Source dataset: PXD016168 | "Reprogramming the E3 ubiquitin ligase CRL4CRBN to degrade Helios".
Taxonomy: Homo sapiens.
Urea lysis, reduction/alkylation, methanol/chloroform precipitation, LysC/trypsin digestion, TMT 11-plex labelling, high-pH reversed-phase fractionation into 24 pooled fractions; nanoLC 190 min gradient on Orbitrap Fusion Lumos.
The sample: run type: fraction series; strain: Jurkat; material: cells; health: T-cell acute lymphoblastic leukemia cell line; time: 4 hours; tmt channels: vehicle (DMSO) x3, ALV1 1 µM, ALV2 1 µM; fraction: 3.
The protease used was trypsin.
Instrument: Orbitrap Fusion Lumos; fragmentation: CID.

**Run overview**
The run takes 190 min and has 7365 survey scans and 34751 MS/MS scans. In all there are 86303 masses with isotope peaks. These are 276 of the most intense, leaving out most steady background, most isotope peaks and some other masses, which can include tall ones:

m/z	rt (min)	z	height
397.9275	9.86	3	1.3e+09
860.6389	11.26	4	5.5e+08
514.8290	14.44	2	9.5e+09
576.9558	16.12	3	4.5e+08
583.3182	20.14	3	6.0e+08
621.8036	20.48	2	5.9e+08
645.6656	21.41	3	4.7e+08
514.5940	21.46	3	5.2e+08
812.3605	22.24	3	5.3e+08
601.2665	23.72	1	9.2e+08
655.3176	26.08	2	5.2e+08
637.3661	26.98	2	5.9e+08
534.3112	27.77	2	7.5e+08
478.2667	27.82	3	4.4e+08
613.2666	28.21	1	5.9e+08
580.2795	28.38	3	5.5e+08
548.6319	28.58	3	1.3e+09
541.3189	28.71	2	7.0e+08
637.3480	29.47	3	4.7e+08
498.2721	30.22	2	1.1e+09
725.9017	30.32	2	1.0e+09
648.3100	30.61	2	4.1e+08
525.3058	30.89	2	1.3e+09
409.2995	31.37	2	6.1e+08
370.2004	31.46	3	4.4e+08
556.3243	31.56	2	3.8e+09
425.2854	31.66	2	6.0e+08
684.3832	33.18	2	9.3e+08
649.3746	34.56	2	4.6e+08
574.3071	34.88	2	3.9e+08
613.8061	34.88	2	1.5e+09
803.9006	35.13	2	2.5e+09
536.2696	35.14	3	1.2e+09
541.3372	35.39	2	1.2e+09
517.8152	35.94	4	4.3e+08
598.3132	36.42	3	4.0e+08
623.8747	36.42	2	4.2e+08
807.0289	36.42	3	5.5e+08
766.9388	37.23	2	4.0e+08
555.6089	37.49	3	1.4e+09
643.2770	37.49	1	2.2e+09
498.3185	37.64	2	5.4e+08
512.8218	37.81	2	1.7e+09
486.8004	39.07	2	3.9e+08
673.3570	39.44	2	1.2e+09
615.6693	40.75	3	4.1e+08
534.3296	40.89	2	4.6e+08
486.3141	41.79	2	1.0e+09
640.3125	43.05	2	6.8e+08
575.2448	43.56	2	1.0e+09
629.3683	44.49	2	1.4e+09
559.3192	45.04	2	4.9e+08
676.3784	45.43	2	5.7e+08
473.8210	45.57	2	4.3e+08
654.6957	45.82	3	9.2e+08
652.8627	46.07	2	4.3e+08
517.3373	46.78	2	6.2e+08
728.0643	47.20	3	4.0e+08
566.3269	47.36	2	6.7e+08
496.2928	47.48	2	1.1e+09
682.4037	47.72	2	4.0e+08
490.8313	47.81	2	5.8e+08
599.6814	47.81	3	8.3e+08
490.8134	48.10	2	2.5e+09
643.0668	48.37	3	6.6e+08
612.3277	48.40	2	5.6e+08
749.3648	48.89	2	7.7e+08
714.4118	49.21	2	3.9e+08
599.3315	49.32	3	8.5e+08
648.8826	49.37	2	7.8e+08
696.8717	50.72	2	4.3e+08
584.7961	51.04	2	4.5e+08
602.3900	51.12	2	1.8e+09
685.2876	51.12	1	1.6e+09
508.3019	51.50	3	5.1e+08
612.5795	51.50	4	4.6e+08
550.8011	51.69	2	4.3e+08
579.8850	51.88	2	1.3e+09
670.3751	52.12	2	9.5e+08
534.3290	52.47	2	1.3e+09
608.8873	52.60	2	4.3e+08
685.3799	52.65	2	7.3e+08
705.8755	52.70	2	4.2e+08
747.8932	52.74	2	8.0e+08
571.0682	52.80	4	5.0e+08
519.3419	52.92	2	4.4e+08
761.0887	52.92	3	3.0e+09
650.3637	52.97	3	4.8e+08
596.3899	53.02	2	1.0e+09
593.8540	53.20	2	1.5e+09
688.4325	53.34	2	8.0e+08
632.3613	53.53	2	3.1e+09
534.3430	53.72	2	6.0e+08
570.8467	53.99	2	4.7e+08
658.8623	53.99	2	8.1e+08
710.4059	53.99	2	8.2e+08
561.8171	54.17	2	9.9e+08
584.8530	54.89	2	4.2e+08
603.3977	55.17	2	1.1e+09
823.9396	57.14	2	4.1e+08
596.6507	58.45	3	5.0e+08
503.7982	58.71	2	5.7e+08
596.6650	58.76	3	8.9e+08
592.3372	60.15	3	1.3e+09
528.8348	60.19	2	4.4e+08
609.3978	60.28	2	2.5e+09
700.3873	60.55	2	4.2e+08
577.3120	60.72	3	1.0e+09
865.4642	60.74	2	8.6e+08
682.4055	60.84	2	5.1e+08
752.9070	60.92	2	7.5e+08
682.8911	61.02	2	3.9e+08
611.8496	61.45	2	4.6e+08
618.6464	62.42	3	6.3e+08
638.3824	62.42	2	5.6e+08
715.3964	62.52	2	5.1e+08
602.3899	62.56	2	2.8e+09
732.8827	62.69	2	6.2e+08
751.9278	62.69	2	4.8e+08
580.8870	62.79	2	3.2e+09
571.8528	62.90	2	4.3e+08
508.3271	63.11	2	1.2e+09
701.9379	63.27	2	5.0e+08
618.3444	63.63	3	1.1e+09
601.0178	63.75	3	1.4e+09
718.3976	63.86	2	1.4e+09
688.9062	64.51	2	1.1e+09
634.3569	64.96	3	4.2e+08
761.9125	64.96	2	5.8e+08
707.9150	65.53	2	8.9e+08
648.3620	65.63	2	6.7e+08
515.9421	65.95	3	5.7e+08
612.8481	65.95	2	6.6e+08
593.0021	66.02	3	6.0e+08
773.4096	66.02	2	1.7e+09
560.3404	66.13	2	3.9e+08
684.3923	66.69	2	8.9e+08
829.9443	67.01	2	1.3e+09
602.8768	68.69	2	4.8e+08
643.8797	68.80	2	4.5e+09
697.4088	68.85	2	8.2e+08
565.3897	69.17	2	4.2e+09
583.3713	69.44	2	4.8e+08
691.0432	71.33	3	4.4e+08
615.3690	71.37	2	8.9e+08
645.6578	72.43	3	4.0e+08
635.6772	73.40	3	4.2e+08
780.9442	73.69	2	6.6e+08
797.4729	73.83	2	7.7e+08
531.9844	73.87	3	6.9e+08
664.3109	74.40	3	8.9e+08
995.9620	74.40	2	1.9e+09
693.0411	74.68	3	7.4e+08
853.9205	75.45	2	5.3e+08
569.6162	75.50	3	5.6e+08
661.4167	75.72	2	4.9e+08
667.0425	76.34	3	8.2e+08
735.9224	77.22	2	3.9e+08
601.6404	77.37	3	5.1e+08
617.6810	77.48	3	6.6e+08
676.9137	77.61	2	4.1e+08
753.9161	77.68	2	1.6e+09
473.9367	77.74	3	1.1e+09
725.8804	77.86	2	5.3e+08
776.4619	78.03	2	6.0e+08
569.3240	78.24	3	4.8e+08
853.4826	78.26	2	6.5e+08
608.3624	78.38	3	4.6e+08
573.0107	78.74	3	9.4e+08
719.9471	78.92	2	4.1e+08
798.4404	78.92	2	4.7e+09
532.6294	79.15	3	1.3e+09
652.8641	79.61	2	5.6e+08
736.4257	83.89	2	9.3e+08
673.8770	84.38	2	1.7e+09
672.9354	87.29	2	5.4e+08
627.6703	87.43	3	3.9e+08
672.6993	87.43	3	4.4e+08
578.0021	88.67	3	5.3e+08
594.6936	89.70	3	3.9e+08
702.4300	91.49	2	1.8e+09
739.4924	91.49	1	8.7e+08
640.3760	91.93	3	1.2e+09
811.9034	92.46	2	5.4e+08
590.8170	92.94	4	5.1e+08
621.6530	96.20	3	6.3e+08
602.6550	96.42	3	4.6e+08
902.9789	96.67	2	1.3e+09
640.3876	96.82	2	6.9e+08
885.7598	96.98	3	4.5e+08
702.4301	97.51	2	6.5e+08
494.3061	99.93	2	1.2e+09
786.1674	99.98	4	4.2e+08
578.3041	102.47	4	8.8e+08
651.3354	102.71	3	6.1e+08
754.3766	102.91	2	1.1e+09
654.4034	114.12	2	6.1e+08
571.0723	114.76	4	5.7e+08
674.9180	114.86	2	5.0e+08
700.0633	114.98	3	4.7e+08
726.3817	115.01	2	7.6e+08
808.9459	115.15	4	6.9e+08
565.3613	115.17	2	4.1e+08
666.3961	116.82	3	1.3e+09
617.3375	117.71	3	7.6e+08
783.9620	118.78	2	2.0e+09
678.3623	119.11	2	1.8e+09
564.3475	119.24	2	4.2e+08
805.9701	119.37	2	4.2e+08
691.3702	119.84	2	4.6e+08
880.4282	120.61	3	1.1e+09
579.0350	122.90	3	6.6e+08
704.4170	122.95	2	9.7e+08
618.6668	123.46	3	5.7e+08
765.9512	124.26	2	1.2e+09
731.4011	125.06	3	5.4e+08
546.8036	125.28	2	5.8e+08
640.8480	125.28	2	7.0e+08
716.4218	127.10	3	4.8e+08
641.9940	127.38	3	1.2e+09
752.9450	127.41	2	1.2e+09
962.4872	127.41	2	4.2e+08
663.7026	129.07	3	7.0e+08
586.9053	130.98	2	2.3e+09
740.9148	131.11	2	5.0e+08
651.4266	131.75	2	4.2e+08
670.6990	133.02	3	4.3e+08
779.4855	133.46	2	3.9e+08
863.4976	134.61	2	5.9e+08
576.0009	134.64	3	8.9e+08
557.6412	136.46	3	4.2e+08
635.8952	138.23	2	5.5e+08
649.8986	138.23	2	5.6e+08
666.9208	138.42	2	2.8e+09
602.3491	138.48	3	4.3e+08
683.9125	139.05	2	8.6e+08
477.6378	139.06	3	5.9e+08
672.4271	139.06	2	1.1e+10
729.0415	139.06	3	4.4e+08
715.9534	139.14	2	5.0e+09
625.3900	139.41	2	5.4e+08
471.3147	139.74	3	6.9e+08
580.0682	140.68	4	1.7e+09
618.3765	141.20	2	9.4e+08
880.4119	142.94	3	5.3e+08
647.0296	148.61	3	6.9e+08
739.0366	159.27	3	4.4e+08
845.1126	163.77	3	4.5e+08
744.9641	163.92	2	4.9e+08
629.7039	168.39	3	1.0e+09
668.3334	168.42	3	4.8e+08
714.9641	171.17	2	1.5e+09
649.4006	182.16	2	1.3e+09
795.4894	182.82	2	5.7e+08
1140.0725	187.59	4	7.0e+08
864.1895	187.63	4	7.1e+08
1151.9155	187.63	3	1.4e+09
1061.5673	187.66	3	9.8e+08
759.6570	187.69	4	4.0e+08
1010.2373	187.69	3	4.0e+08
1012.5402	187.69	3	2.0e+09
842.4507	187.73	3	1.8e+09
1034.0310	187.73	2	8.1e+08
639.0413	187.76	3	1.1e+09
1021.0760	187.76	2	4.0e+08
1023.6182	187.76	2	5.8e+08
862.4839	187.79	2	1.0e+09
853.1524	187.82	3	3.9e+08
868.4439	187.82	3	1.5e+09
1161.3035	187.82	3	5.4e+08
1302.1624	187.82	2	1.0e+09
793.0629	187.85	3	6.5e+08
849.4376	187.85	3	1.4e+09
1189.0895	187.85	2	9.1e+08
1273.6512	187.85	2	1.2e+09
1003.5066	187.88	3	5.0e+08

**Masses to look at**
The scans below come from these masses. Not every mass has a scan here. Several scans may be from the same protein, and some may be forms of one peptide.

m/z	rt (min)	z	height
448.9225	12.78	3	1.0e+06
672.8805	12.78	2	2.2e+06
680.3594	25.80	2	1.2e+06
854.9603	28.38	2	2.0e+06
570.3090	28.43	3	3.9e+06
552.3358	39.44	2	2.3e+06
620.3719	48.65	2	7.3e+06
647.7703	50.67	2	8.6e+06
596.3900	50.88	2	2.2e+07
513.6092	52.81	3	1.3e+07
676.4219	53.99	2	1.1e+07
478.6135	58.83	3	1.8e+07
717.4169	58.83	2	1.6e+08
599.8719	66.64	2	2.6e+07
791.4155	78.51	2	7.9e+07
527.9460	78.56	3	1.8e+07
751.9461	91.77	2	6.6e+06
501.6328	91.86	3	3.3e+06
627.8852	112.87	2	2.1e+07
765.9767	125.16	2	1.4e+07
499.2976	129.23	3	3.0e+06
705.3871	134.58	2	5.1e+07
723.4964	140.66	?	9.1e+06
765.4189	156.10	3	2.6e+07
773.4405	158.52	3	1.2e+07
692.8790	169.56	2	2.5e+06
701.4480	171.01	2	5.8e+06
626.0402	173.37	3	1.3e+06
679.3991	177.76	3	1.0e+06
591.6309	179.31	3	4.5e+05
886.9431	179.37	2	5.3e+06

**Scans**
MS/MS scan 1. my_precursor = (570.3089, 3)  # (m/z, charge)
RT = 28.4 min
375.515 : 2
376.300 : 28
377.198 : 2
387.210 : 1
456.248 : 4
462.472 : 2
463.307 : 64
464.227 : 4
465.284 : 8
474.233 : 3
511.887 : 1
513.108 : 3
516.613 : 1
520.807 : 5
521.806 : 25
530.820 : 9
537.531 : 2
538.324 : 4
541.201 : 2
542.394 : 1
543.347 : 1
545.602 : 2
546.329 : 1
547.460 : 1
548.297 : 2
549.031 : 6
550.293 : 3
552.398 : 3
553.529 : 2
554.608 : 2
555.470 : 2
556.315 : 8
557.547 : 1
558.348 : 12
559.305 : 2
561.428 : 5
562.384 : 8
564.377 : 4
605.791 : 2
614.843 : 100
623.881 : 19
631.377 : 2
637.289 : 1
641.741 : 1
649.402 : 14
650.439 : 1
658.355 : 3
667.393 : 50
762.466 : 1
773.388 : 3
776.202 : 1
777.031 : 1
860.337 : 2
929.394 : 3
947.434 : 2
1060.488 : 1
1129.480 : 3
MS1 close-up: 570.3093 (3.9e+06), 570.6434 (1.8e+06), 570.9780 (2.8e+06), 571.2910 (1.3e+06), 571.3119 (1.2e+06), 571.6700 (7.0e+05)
Rank 1: [TMT6plex]-GDQGGESSLSVSK[TMT6plex] (90%)
Protein: Semaphorin-7A (SEMA7A, O75326)
Fragment annotation:
y2	463.307
y3	562.384
y4	649.402
y5	762.466
b6	773.388
b8	947.434
b9	1060.488
y4-H2O	631.377
b8-H2O	929.394

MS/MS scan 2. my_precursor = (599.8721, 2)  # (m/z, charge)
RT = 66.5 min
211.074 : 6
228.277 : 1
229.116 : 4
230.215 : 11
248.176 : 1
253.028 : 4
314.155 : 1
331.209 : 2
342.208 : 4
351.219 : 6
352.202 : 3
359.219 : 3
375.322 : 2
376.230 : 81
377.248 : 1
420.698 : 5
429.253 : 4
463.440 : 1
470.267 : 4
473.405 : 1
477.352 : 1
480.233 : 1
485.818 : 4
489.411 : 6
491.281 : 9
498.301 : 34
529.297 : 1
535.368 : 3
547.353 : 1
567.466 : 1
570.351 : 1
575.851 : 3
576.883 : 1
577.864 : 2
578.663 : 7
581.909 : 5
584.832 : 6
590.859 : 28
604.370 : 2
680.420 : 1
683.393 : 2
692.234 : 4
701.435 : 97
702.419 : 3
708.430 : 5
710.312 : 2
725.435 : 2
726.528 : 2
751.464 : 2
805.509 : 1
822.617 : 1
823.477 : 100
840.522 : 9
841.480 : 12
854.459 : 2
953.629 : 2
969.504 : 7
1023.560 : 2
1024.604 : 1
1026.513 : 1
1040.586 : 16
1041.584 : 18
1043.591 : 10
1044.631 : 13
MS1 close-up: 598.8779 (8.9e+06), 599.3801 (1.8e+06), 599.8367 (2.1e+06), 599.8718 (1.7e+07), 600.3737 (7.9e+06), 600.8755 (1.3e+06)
Rank 1: [Acetyl]-SVLRPLDK[TMT6plex] (99%)
Protein: Centromere protein M (CENPM, Q9NSP4)
Fragment annotation:
y2	491.281
y3	604.370
y4	701.435
y4^2	351.219
y6^2	485.818
y7^2	535.368
b2	229.116
b3	342.208
b4	498.301
b6	708.430
b7	823.477
y5-NH3	840.522
y6-NH3	953.629
precursor-H2O^2	590.859

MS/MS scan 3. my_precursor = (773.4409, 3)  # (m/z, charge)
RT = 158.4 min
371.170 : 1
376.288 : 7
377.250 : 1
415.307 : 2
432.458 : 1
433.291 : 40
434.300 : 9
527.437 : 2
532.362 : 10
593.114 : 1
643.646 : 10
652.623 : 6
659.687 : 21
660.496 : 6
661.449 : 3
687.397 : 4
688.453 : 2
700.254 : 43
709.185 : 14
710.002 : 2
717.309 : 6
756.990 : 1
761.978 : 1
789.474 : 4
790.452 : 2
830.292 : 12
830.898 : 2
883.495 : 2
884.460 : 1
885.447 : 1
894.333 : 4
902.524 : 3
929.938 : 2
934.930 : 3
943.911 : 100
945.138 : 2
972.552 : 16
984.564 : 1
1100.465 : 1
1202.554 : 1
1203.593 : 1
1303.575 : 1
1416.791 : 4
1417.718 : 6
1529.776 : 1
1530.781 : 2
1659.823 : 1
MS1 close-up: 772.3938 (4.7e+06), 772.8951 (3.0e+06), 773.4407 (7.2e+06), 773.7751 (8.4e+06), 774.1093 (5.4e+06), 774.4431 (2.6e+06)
Rank 1: [TMT6plex]-VQTEPVTSMTIIEQVGK[TMT6plex] (99%)
Protein: Zinc finger protein 131 (ZNF131, P52739)
Fragment annotation:
y1	376.288
y2	433.291
y3	532.362
y5	789.474
y6	902.524
b4	687.397
b6	883.495
b7	984.564
b11	1416.791
y2 13C	434.300

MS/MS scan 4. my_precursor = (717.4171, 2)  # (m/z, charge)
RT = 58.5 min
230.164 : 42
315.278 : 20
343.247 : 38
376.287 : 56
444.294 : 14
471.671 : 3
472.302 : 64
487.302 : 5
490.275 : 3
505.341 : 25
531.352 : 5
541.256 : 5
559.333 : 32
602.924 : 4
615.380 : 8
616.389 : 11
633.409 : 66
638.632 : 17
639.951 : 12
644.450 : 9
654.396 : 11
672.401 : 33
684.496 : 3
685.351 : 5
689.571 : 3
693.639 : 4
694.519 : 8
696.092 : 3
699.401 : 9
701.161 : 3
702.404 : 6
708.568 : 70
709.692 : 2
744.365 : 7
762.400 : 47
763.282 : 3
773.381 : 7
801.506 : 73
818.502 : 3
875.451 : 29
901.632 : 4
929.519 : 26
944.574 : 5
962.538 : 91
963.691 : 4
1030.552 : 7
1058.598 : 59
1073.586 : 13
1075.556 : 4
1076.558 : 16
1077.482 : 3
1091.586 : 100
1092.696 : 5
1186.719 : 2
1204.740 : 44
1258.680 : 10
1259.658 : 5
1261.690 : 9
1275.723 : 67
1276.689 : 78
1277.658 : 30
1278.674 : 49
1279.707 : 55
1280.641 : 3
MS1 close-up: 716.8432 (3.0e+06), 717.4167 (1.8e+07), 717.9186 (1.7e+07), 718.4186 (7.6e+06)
Rank 1: [TMT6plex]-IESLEQEK[TMT6plex] (99%)
Protein: Protein phosphatase 1 regulatory subunit 12A (PPP1R12A, O14974)
Fragment annotation:
y1	376.287
y2	505.341
y4	762.400
y6	962.538
y7	1091.586
b1	343.247
b2	472.302
b3	559.333
b4	672.401
b6	929.519
b7	1058.598
y2-H2O	487.302
y3-H2O	615.380
y7-H2O	1073.586
b4-H2O	654.396
a2	444.294
a3	531.352

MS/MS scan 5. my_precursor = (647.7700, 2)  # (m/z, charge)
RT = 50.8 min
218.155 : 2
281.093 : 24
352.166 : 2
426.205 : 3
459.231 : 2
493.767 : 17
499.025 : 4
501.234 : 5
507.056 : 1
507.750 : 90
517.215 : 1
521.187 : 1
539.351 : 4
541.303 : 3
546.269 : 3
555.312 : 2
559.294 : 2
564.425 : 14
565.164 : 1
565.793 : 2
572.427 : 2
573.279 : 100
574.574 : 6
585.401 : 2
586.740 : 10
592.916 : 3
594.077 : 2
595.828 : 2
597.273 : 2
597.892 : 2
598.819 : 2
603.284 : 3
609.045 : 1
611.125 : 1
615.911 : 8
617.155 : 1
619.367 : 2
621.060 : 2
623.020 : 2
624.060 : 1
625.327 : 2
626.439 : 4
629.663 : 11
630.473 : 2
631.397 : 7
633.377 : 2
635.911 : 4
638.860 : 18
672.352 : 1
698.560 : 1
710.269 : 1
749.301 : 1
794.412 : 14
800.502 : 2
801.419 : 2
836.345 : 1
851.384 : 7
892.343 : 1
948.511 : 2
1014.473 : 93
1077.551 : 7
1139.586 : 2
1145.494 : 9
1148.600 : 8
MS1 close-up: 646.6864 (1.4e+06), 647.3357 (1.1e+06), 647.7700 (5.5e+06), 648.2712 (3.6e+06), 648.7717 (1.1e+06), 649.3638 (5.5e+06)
Rank 1: [TMT6plex]-DNSTM[Oxidation]GYMM (99%)
Protein: Heat shock protein HSP 90-beta (HSP90AB1, P08238) (or a close relative)
Fragment annotation:
y2	281.093
b2	459.231
b3	546.269
b6	851.384
b7	1014.473
b8	1145.494

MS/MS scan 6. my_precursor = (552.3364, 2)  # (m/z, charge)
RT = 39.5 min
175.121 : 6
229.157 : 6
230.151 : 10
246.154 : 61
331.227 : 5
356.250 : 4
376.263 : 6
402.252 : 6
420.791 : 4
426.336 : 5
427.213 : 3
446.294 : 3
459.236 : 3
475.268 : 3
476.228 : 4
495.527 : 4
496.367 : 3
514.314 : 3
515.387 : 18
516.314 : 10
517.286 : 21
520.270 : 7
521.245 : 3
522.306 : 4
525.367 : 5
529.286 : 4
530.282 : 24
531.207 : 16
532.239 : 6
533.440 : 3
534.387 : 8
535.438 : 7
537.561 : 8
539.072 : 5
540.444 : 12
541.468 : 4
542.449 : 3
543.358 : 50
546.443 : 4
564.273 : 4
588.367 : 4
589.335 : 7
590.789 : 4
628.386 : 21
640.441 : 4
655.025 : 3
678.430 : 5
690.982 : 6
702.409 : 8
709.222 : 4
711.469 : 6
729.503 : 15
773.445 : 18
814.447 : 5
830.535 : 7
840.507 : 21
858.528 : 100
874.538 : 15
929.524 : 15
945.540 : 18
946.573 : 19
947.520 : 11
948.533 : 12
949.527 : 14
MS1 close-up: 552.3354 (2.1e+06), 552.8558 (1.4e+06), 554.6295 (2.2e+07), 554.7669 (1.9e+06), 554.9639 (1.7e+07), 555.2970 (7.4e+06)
Rank 1: [TMT6plex]-TALLTEAR (80%)
Protein: Janus kinase and microtubule-interacting protein 1 (JAKMIP1, Q96N16), if the peptide is right
Fragment annotation:
y1	175.121
y2	246.154
y4	476.228
y5	589.335
y6	702.409
y7	773.445
b1	331.227
b2	402.252
b6	858.528
b7	929.524
y4-NH3	459.236
b5-H2O	711.469
b6-H2O	840.507

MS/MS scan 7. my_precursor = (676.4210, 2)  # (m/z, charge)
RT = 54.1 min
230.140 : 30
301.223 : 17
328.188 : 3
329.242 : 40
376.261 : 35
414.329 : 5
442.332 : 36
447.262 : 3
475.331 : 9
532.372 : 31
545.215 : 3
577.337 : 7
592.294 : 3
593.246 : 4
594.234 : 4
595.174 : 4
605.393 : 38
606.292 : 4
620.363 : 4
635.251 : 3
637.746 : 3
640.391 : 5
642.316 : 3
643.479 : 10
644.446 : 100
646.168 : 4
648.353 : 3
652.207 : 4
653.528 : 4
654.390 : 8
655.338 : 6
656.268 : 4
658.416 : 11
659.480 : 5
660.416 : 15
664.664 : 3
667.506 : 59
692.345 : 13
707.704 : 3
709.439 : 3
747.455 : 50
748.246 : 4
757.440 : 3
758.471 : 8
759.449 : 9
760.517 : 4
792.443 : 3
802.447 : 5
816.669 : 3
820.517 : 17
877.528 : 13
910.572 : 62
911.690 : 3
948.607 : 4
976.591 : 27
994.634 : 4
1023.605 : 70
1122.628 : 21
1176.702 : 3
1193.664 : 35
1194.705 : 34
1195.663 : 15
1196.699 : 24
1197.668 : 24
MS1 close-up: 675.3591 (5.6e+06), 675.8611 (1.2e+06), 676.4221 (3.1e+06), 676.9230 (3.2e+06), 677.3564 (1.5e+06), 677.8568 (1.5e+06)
Rank 1: [TMT6plex]-VLYSQGVK[TMT6plex] (99%)
Protein: RanBP2-like and GRIP domain-containing protein 4 (RGPD4, Q7Z3J3) (or a close relative)
Fragment annotation:
y1	376.261
y2	475.331
y3	532.372
y4	660.416
y5	747.455
y7	1023.605
b1	329.242
b2	442.332
b3	605.393
b5	820.517
b6	877.528
b7	976.591
y6-NH3^2	447.262
b5-H2O	802.447
a2	414.329

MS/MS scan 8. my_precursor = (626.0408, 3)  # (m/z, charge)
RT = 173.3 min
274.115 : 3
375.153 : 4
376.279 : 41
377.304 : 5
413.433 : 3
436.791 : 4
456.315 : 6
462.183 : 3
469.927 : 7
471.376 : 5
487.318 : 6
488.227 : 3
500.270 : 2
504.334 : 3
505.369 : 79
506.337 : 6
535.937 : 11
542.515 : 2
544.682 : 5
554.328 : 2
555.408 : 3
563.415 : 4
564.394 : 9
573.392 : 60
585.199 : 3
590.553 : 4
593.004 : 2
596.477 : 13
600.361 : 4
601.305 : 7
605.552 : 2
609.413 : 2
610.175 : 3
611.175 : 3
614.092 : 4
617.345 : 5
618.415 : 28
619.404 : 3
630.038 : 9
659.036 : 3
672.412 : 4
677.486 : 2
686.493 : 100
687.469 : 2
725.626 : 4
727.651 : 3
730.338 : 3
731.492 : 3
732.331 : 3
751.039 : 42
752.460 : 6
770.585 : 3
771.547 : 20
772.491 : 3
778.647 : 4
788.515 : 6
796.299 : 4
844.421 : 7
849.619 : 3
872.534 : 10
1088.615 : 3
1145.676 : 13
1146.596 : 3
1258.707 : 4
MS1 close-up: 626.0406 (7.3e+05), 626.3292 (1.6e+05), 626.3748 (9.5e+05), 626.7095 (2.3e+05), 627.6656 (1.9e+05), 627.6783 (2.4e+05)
Rank 1: [TMT6plex]-LDTLVTSEGLLEK[TMT6plex] (99%)
Protein: Zinc finger protein 407 (ZNF407, Q9C0G0)
Fragment annotation:
y1	376.279
y3	618.415
y4	731.492
y5	788.515
b4	672.412
b6	872.534
b8	1088.615
b10	1258.707
y2-H2O	487.318

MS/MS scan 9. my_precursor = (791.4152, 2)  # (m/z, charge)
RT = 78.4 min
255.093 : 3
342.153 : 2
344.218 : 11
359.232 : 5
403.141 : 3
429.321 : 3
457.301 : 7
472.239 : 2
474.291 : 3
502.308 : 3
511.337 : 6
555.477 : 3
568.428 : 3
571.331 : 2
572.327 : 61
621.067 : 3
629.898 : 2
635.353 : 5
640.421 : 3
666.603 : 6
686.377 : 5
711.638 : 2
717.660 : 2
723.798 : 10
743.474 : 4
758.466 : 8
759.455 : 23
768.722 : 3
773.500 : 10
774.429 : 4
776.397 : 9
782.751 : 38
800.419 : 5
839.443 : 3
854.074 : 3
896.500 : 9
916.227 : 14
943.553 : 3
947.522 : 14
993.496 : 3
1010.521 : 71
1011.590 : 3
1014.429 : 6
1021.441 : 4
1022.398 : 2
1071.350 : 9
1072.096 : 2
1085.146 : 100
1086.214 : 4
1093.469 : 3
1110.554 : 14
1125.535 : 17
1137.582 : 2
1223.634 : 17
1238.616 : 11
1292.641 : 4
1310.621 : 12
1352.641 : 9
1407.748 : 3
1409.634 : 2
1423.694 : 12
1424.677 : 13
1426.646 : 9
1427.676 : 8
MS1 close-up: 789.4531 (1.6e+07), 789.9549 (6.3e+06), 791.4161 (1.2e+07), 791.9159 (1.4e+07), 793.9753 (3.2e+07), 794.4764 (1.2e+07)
Rank 1: [TMT6plex]-NLDNGGFYISPR (99%)
Protein: Tyrosine-protein kinase Lck (LCK, P06239)
Fragment annotation:
y5	635.353
y7	839.443
y9	1010.521
y10	1125.535
y11	1238.616
b1	344.218
b2	457.301
b3	572.327
b4	686.377
b6	800.419
b8	1110.554
b9	1223.634
b11	1407.748
y9-NH3	993.496
b10-H2O	1292.641

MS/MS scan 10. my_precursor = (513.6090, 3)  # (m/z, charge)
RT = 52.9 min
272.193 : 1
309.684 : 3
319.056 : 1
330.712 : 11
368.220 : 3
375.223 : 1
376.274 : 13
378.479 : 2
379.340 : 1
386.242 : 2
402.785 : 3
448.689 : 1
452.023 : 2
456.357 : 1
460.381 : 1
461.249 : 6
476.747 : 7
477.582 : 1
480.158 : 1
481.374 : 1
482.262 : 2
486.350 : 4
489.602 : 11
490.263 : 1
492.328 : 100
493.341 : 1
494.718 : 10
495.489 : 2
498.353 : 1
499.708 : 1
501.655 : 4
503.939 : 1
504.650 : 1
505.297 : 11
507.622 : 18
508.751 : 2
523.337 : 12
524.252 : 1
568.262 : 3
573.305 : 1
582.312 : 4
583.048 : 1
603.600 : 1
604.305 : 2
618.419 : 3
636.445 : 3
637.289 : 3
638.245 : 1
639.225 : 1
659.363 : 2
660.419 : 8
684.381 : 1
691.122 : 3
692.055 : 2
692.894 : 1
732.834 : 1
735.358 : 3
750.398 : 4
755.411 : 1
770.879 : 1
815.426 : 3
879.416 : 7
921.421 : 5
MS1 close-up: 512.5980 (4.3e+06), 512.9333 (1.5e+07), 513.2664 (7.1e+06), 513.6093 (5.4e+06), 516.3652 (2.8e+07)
Rank 1: [TMT6plex]-EMM[Oxidation]LEHFK[TMT6plex] (90%) / [TMT6plex]-EM[Oxidation]MLEHFK[TMT6plex] (5%)
The fragments leave the site open.
Protein: DnaJ homolog subfamily C member 13 (DNAJC13, O75165)
Fragment annotation for the leading candidate:
y1	376.274
y2	523.337
y3	660.419
y3^2	330.712
b2	490.263
b3	637.289
b4	750.398
b5	879.416
b6^2	508.751
y4-H2O^2	386.242
y7-NH3^2	582.312
b3-CH4SO	573.305
b5-CH4SO	815.426
precursor-H2O^3	507.622

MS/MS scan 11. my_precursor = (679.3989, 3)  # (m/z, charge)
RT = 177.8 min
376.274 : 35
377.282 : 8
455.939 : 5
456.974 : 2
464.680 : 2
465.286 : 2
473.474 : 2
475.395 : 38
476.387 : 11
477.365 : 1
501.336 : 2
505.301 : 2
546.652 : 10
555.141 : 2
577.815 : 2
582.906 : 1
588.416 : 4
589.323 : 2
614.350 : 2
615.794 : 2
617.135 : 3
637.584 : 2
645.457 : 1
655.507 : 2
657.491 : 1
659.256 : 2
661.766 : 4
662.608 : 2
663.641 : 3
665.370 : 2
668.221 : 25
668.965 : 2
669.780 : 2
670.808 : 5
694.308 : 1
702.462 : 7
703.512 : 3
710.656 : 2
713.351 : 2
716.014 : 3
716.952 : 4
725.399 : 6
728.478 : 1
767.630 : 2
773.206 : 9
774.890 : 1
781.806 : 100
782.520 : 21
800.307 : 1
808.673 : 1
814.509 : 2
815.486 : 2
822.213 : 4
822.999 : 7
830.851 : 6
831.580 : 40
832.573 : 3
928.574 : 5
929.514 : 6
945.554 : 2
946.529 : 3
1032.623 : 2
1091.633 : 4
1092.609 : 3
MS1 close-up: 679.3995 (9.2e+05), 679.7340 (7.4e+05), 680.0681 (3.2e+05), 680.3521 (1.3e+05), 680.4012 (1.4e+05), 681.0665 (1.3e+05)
Rank 1: [TMT6plex]-ASILNSLYNENLVK[TMT6plex] (90%)
Protein: eIF5-mimic protein 2 (BZW1, Q7L1Q6)
Fragment annotation:
y1	376.274
y3	588.416
y4	702.462
y6	945.554
b3	501.336
b5	728.478
b6	815.486
b7	928.574
b8	1091.633
y5-NH3	814.509
y1 13C	377.282

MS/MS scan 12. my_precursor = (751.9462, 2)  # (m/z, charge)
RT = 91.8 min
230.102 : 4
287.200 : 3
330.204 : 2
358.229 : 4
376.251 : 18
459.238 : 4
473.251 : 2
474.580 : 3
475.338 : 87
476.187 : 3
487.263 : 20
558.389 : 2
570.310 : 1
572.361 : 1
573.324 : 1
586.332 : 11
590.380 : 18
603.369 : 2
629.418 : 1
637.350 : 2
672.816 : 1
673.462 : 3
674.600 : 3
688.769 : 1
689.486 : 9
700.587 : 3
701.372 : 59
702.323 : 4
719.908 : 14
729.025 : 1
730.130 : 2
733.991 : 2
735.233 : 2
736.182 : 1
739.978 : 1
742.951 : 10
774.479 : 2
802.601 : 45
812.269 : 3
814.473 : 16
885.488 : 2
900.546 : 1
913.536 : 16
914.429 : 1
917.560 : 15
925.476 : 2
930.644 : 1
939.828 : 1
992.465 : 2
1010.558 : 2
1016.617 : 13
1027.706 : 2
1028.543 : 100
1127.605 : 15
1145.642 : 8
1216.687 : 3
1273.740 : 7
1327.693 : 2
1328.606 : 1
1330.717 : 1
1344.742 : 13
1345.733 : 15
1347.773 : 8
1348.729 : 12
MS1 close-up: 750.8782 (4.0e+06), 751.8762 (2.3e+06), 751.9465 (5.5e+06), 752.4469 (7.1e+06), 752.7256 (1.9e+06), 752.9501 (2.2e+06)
Rank 1: [TMT6plex]-GAEVDLVDVK[TMT6plex] (99%)
Protein: Ankyrin repeat and SOCS box protein 1 (ASB1, Q9Y576)
Fragment annotation:
y2	475.338
y3	590.380
y6	917.560
y7	1016.617
y8	1145.642
y8^2	573.324
y9	1216.687
b1	287.200
b2	358.229
b3	487.263
b4	586.332
b5	701.372
b6	814.473
b7	913.536
b8	1028.543
b9	1127.605
y3-H2O	572.361
y6-NH3	900.546
b8-H2O	1010.558
precursor-H2O^2	742.951

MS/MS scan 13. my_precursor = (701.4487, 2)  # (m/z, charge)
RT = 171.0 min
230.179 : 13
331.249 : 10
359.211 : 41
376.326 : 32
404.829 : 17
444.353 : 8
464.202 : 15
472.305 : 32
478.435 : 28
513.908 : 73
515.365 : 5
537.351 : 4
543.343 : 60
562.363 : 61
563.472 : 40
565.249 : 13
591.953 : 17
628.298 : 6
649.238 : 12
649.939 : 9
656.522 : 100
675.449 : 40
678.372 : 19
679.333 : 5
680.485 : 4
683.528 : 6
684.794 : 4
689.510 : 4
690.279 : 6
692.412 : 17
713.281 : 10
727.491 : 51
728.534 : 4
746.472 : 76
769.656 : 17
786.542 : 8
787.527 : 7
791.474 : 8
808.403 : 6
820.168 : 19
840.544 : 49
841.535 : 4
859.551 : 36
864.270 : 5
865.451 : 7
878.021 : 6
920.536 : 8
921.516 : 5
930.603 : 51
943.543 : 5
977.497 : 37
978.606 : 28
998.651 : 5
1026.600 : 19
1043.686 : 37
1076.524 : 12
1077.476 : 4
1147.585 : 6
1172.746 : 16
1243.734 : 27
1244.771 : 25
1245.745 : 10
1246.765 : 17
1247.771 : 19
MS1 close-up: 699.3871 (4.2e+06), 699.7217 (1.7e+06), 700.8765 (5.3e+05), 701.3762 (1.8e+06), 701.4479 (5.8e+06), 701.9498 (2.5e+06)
Rank 1: [TMT6plex]-EIAIALWK[TMT6plex] (99%)
Protein: DCN1-like protein 3 (DCUN1D3, Q8IWE4)
Fragment annotation:
y2	562.363
y3	675.449
y4	746.472
y5	859.551
y6	930.603
y7	1043.686
b1	359.211
b2	472.305
b3	543.343
b6	840.544
b7	1026.600
b6 13C	841.535

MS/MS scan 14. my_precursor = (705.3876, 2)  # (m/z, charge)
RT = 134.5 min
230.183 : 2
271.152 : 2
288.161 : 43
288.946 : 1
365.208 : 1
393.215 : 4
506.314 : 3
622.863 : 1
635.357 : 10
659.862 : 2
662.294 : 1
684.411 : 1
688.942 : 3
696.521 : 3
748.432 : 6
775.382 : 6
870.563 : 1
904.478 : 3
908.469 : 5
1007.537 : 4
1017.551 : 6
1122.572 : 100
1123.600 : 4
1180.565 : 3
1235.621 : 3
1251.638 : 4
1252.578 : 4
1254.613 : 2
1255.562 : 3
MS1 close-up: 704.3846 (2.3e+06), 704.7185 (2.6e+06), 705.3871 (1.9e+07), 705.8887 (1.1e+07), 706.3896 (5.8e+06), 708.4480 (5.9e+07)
Rank 1: [TMT6plex]-YLELC[Carbamidomethyl]VDLR (99%)
Protein: Eukaryotic translation initiation factor 3 subunit A (EIF3A, Q14152)
Fragment annotation:
y6	775.382
y7	904.478
y8	1017.551
b2	506.314
b3	635.357
b4	748.432
b5	908.469
b6	1007.537
b7	1122.572
b8	1235.621

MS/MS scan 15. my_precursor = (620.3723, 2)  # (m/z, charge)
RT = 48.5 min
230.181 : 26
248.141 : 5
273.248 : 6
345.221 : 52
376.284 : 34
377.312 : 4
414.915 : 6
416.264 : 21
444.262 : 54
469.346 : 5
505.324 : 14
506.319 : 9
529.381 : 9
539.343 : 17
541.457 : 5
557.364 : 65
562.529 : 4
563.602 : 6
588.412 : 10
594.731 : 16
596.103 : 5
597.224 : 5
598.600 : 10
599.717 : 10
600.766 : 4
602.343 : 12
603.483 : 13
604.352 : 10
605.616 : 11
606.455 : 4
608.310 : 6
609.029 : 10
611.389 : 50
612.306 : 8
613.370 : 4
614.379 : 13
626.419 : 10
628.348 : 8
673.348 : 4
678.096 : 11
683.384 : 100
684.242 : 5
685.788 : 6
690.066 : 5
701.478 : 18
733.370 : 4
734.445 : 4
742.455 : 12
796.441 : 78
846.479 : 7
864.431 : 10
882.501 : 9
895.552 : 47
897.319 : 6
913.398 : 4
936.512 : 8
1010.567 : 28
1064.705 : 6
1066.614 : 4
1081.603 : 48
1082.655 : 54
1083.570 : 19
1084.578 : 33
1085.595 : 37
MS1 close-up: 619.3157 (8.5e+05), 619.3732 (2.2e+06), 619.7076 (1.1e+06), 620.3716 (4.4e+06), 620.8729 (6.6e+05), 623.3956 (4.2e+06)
Rank 1: [TMT6plex]-DVIGSYK[TMT6plex] (90%) / [TMT6plex]-DVLGYSK[TMT6plex] (5%)
More than one peptide fits the precursor and some of the fragments.
Protein: Necdin (NDN, Q99608)
Fragment annotation for the leading candidate:
y1	376.284
y2	539.343
y4	683.384
y6	895.552
b2	444.262
b3	557.364
b4	614.379
b6-H2O	846.479
a2	416.264
precursor-H2O^2	611.389

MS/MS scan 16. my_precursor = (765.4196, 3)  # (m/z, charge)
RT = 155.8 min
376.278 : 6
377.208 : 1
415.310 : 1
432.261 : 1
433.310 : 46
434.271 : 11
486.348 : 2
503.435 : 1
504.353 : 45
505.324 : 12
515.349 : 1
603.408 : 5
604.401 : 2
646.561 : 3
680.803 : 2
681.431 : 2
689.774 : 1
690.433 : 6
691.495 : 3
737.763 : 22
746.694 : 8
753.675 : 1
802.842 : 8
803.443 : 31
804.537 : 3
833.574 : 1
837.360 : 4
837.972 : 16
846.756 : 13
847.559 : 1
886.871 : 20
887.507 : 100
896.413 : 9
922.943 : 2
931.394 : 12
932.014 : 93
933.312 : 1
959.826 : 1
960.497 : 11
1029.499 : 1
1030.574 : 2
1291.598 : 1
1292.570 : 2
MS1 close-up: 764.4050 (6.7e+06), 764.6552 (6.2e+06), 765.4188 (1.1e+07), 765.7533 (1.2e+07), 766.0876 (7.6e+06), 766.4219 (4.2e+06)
Rank 1: [TMT6plex]-GNNQADTVDFSIISVAGK[TMT6plex] (90%)
Protein: Mediator of RNA polymerase II transcription subunit 1 (MED1, Q15648)
Fragment annotation:
y1	376.278
y2	433.310
y3	504.353
y4	603.408
y5	690.433
b8	1029.499
b10	1291.598
y4 13C	604.401

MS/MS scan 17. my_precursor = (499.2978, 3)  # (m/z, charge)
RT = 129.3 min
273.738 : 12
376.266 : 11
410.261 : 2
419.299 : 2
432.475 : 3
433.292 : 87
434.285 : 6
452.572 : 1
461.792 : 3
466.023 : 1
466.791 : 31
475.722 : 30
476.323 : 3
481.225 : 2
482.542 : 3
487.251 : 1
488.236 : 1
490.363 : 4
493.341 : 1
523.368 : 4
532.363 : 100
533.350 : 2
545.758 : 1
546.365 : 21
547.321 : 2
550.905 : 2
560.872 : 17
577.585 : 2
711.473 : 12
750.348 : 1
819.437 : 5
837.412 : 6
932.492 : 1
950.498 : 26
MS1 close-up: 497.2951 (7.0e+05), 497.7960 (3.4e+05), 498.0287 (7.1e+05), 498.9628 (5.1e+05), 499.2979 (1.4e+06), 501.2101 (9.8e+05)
Rank 1: [TMT6plex]-YEIDSLIGK[TMT6plex] (99%)
Protein: Dual specificity tyrosine-phosphorylation-regulated kinase 1A (DYRK1A, Q13627) (or a close relative)
Fragment annotation:
y1	376.266
y2	433.292
y3	546.365
b5	837.412
b6	950.498
b6-H2O	932.492

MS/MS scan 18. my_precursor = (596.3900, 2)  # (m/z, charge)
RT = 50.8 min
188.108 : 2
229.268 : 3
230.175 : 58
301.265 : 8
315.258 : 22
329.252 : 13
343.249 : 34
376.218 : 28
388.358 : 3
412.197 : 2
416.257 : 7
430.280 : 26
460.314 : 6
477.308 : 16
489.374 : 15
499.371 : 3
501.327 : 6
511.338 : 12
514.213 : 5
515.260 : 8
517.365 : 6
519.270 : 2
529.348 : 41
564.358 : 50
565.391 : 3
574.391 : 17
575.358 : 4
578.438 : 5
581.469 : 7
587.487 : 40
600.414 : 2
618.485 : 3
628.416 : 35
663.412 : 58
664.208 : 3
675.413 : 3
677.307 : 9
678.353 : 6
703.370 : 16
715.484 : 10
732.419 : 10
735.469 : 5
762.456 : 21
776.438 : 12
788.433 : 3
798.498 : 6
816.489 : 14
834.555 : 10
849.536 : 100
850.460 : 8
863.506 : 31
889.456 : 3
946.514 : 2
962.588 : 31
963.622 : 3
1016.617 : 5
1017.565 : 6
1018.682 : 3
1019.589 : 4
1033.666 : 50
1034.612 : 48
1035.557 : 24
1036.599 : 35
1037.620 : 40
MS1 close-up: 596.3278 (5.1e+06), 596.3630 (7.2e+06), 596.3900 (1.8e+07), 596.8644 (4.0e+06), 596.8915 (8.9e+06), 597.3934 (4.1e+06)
Rank 1: [TMT6plex]-ISVVSTK[TMT6plex] (99%)
Protein: a variant or close relative of Apoptotic chromatin condensation inducer in the nucleus (ACIN1, Q9UKV3)
Fragment annotation:
y2	477.308
y3	564.358
y4	663.412
b1	343.249
b2	430.280
b3	529.348
b4	628.416
b6	816.489
y6-H2O^2	416.257
b3-H2O	511.338
a1	315.258
a4	600.414

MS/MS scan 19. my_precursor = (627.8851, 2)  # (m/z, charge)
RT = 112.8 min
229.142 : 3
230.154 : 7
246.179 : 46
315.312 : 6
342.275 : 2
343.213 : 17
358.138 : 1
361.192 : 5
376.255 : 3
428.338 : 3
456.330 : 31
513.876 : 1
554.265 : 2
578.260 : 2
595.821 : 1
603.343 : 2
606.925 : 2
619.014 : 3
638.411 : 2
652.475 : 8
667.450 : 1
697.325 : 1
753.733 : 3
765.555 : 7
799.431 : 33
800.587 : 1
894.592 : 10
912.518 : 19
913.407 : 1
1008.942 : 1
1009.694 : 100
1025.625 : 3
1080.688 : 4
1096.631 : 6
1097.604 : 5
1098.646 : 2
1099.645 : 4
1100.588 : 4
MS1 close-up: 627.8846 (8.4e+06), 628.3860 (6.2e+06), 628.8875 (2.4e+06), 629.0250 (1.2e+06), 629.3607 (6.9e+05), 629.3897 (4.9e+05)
Rank 1: [TMT6plex]-IIPVIEDAR (60%) / [TMT6plex]-IIPVLEDAR (40%)
The I/L forms fit the peaks equally well.
Protein: rRNA 2'-O-methyltransferase fibrillarin (FBL, P22087) (or a close relative)
Fragment annotation for the leading candidate:
y3	361.192
y7	799.431
y8	912.518
b2	456.330
b4	652.475
b5	765.555
b6	894.592
b8	1080.688
a2	428.338

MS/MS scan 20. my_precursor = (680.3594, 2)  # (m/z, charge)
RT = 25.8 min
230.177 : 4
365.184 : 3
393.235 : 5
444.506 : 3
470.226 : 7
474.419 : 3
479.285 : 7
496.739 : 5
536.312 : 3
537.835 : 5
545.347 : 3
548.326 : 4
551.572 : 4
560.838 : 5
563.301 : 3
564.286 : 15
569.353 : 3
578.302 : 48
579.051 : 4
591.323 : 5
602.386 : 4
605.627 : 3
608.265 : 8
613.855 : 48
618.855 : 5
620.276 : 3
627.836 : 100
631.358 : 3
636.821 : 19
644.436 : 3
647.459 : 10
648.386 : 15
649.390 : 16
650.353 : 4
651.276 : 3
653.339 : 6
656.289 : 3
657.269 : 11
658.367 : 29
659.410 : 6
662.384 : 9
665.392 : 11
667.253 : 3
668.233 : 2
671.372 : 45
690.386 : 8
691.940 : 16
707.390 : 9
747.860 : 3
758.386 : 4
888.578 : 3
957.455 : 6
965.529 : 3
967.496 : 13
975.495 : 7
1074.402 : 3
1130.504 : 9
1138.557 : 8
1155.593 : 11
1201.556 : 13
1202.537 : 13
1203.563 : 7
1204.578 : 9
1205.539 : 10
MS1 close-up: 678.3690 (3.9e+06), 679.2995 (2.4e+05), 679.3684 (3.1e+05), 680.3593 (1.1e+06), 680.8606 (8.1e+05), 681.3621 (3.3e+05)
Rank 1: [TMT6plex]-YGTRPTSYVS (65%)
Protein: Akirin-1 (AKIRIN1, Q9H9L7), if the peptide is right
Fragment annotation:
y9	967.496
b1	393.235
b4	707.390
b8	1155.593
b8^2	578.302
b9^2	627.836
b4-NH3	690.386
b7-NH3	975.495
b8-NH3	1138.557
b9-H2O^2	618.855
precursor-H2O^2	671.372

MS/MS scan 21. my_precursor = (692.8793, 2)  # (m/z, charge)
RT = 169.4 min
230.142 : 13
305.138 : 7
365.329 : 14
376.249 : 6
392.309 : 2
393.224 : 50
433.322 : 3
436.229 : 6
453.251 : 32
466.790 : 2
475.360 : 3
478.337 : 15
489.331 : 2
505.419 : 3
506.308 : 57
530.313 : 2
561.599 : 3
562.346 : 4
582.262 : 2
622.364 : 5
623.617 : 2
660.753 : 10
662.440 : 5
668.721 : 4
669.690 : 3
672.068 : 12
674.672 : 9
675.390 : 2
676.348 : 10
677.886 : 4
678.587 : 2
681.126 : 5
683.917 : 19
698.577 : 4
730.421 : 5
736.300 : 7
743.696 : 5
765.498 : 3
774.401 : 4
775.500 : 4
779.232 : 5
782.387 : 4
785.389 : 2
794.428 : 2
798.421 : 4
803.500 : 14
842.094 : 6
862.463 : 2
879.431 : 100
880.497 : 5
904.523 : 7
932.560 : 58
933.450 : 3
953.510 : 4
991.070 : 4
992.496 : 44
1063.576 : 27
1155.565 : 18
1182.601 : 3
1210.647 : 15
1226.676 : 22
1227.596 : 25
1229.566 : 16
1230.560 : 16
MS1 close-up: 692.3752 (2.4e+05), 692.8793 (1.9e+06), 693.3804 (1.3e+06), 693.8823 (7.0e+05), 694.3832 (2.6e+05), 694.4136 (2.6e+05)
Rank 1: [TMT6plex]-YLPSLEMFR (99%)
Protein: Zinc finger and SCAN domain-containing protein 21 (ZSCAN21, Q9Y5A6)
Fragment annotation:
y4	582.262
y6	782.387
y7	879.431
y8	992.496
b1	393.224
b2	506.308
b5	803.500
b6	932.560
b7	1063.576
b8	1210.647
a2	478.337
a6	904.523

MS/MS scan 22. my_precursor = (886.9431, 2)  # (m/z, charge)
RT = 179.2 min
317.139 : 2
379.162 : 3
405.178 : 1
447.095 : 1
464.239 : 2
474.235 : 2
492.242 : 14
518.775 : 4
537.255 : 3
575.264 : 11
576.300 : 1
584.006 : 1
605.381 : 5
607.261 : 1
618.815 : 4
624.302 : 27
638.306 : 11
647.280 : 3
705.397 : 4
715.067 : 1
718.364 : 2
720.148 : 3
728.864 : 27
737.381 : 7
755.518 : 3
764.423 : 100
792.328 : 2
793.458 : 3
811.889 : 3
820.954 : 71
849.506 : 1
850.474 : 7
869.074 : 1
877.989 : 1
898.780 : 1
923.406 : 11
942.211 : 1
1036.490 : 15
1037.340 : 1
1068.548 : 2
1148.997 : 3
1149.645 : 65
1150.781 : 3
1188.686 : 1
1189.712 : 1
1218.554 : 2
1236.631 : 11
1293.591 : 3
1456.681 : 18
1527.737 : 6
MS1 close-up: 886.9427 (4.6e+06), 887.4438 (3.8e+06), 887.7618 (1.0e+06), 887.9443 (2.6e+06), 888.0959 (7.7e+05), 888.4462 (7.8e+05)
Rank 1: [TMT6plex]-SQMESMLISGYALN (99%)
Protein: T-complex protein 1 subunit alpha (TCP1, P17987)
Fragment annotation:
y5	537.255
y6	624.302
y7	737.381
y8	850.474
y10	1068.548
b3	576.300
b6	923.406
b7	1036.490
b9	1236.631
b10	1293.591
b11	1456.681
b12	1527.737
y6-NH3	607.261
SGYA internal	379.162

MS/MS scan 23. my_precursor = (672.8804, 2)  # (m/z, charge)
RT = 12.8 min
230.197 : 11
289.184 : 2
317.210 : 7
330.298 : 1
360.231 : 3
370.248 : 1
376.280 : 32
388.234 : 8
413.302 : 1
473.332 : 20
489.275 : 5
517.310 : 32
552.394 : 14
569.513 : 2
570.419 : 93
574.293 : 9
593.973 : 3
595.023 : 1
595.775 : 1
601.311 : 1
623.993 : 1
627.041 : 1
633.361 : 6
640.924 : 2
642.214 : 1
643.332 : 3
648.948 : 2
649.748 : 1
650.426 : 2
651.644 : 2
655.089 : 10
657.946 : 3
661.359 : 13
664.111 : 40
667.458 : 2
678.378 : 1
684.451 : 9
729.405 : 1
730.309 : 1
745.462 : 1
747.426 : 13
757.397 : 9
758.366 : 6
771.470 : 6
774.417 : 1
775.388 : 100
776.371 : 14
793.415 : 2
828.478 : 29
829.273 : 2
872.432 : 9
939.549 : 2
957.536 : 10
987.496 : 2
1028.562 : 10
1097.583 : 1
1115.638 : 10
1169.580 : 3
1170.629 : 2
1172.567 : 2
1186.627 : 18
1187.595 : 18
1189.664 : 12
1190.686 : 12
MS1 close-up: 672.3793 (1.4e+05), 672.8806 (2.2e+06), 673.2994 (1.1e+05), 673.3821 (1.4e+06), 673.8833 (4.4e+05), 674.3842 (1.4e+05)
Rank 1: [TMT6plex]-SAEGSNPPK[TMT6plex] (99%)
Protein: Retinoblastoma-associated protein (RB1, P06400)
Fragment annotation:
y1	376.280
y2	473.332
y4	684.451
y5	771.470
y6	828.478
y7	957.536
y8	1028.562
b1	317.210
b2	388.234
b4	574.293
b5	661.359
b6	775.388
b7	872.432
y7-H2O	939.549
b5-H2O	643.332
b6-H2O	757.397
b6-NH3	758.366
a2	360.231
a3	489.275

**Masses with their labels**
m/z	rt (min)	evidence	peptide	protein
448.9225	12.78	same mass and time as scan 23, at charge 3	[TMT6plex]-SAEGSNPPK[TMT6plex]	RB1
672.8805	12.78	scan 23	[TMT6plex]-SAEGSNPPK[TMT6plex]	RB1
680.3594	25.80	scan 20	[TMT6plex]-YGTRPTSYVS (uncertain)	AKIRIN1, if the peptide is right
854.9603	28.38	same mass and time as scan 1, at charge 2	[TMT6plex]-GDQGGESSLSVSK[TMT6plex]	SEMA7A
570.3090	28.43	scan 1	[TMT6plex]-GDQGGESSLSVSK[TMT6plex]	SEMA7A
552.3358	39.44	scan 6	[TMT6plex]-TALLTEAR (uncertain)	JAKMIP1, if the peptide is right
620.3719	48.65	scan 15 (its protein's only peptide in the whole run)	[TMT6plex]-DVIGSYK[TMT6plex]	NDN (rests on one peptide)
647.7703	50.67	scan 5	[TMT6plex]-DNSTM[Oxidation]GYMM	HSP90AB1 (or a close relative)
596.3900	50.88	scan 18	[TMT6plex]-ISVVSTK[TMT6plex]	a variant or close relative of ACIN1
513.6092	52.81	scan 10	[TMT6plex]-EMM[Oxidation]LEHFK[TMT6plex] (site uncertain)	DNAJC13
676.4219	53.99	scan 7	[TMT6plex]-VLYSQGVK[TMT6plex]	RGPD4 (or a close relative)
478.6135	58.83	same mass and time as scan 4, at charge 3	[TMT6plex]-IESLEQEK[TMT6plex]	PPP1R12A
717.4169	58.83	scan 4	[TMT6plex]-IESLEQEK[TMT6plex]	PPP1R12A
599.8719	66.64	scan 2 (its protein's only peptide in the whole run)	[Acetyl]-SVLRPLDK[TMT6plex]	CENPM (rests on one peptide)
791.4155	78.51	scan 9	[TMT6plex]-NLDNGGFYISPR	LCK
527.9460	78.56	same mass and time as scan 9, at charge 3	[TMT6plex]-NLDNGGFYISPR	LCK
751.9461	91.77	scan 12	[TMT6plex]-GAEVDLVDVK[TMT6plex]	ASB1
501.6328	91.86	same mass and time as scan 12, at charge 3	[TMT6plex]-GAEVDLVDVK[TMT6plex]	ASB1
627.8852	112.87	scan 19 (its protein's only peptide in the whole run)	[TMT6plex]-IIPVIEDAR (I or L uncertain)	FBL (or a close relative) (rests on one peptide)
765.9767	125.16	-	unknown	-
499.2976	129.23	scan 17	[TMT6plex]-YEIDSLIGK[TMT6plex]	DYRK1A (or a close relative)
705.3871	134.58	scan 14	[TMT6plex]-YLELC[Carbamidomethyl]VDLR	EIF3A
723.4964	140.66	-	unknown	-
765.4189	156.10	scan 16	[TMT6plex]-GNNQADTVDFSIISVAGK[TMT6plex]	MED1
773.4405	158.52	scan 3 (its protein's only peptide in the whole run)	[TMT6plex]-VQTEPVTSMTIIEQVGK[TMT6plex]	ZNF131 (rests on one peptide)
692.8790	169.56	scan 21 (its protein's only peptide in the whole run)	[TMT6plex]-YLPSLEMFR	ZSCAN21 (rests on one peptide)
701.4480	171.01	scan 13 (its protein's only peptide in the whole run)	[TMT6plex]-EIAIALWK[TMT6plex]	DCUN1D3 (rests on one peptide)
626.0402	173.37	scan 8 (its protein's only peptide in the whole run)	[TMT6plex]-LDTLVTSEGLLEK[TMT6plex]	ZNF407 (rests on one peptide)
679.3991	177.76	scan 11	[TMT6plex]-ASILNSLYNENLVK[TMT6plex]	BZW1
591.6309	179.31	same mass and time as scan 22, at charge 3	[TMT6plex]-SQMESMLISGYALN	TCP1
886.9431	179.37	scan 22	[TMT6plex]-SQMESMLISGYALN	TCP1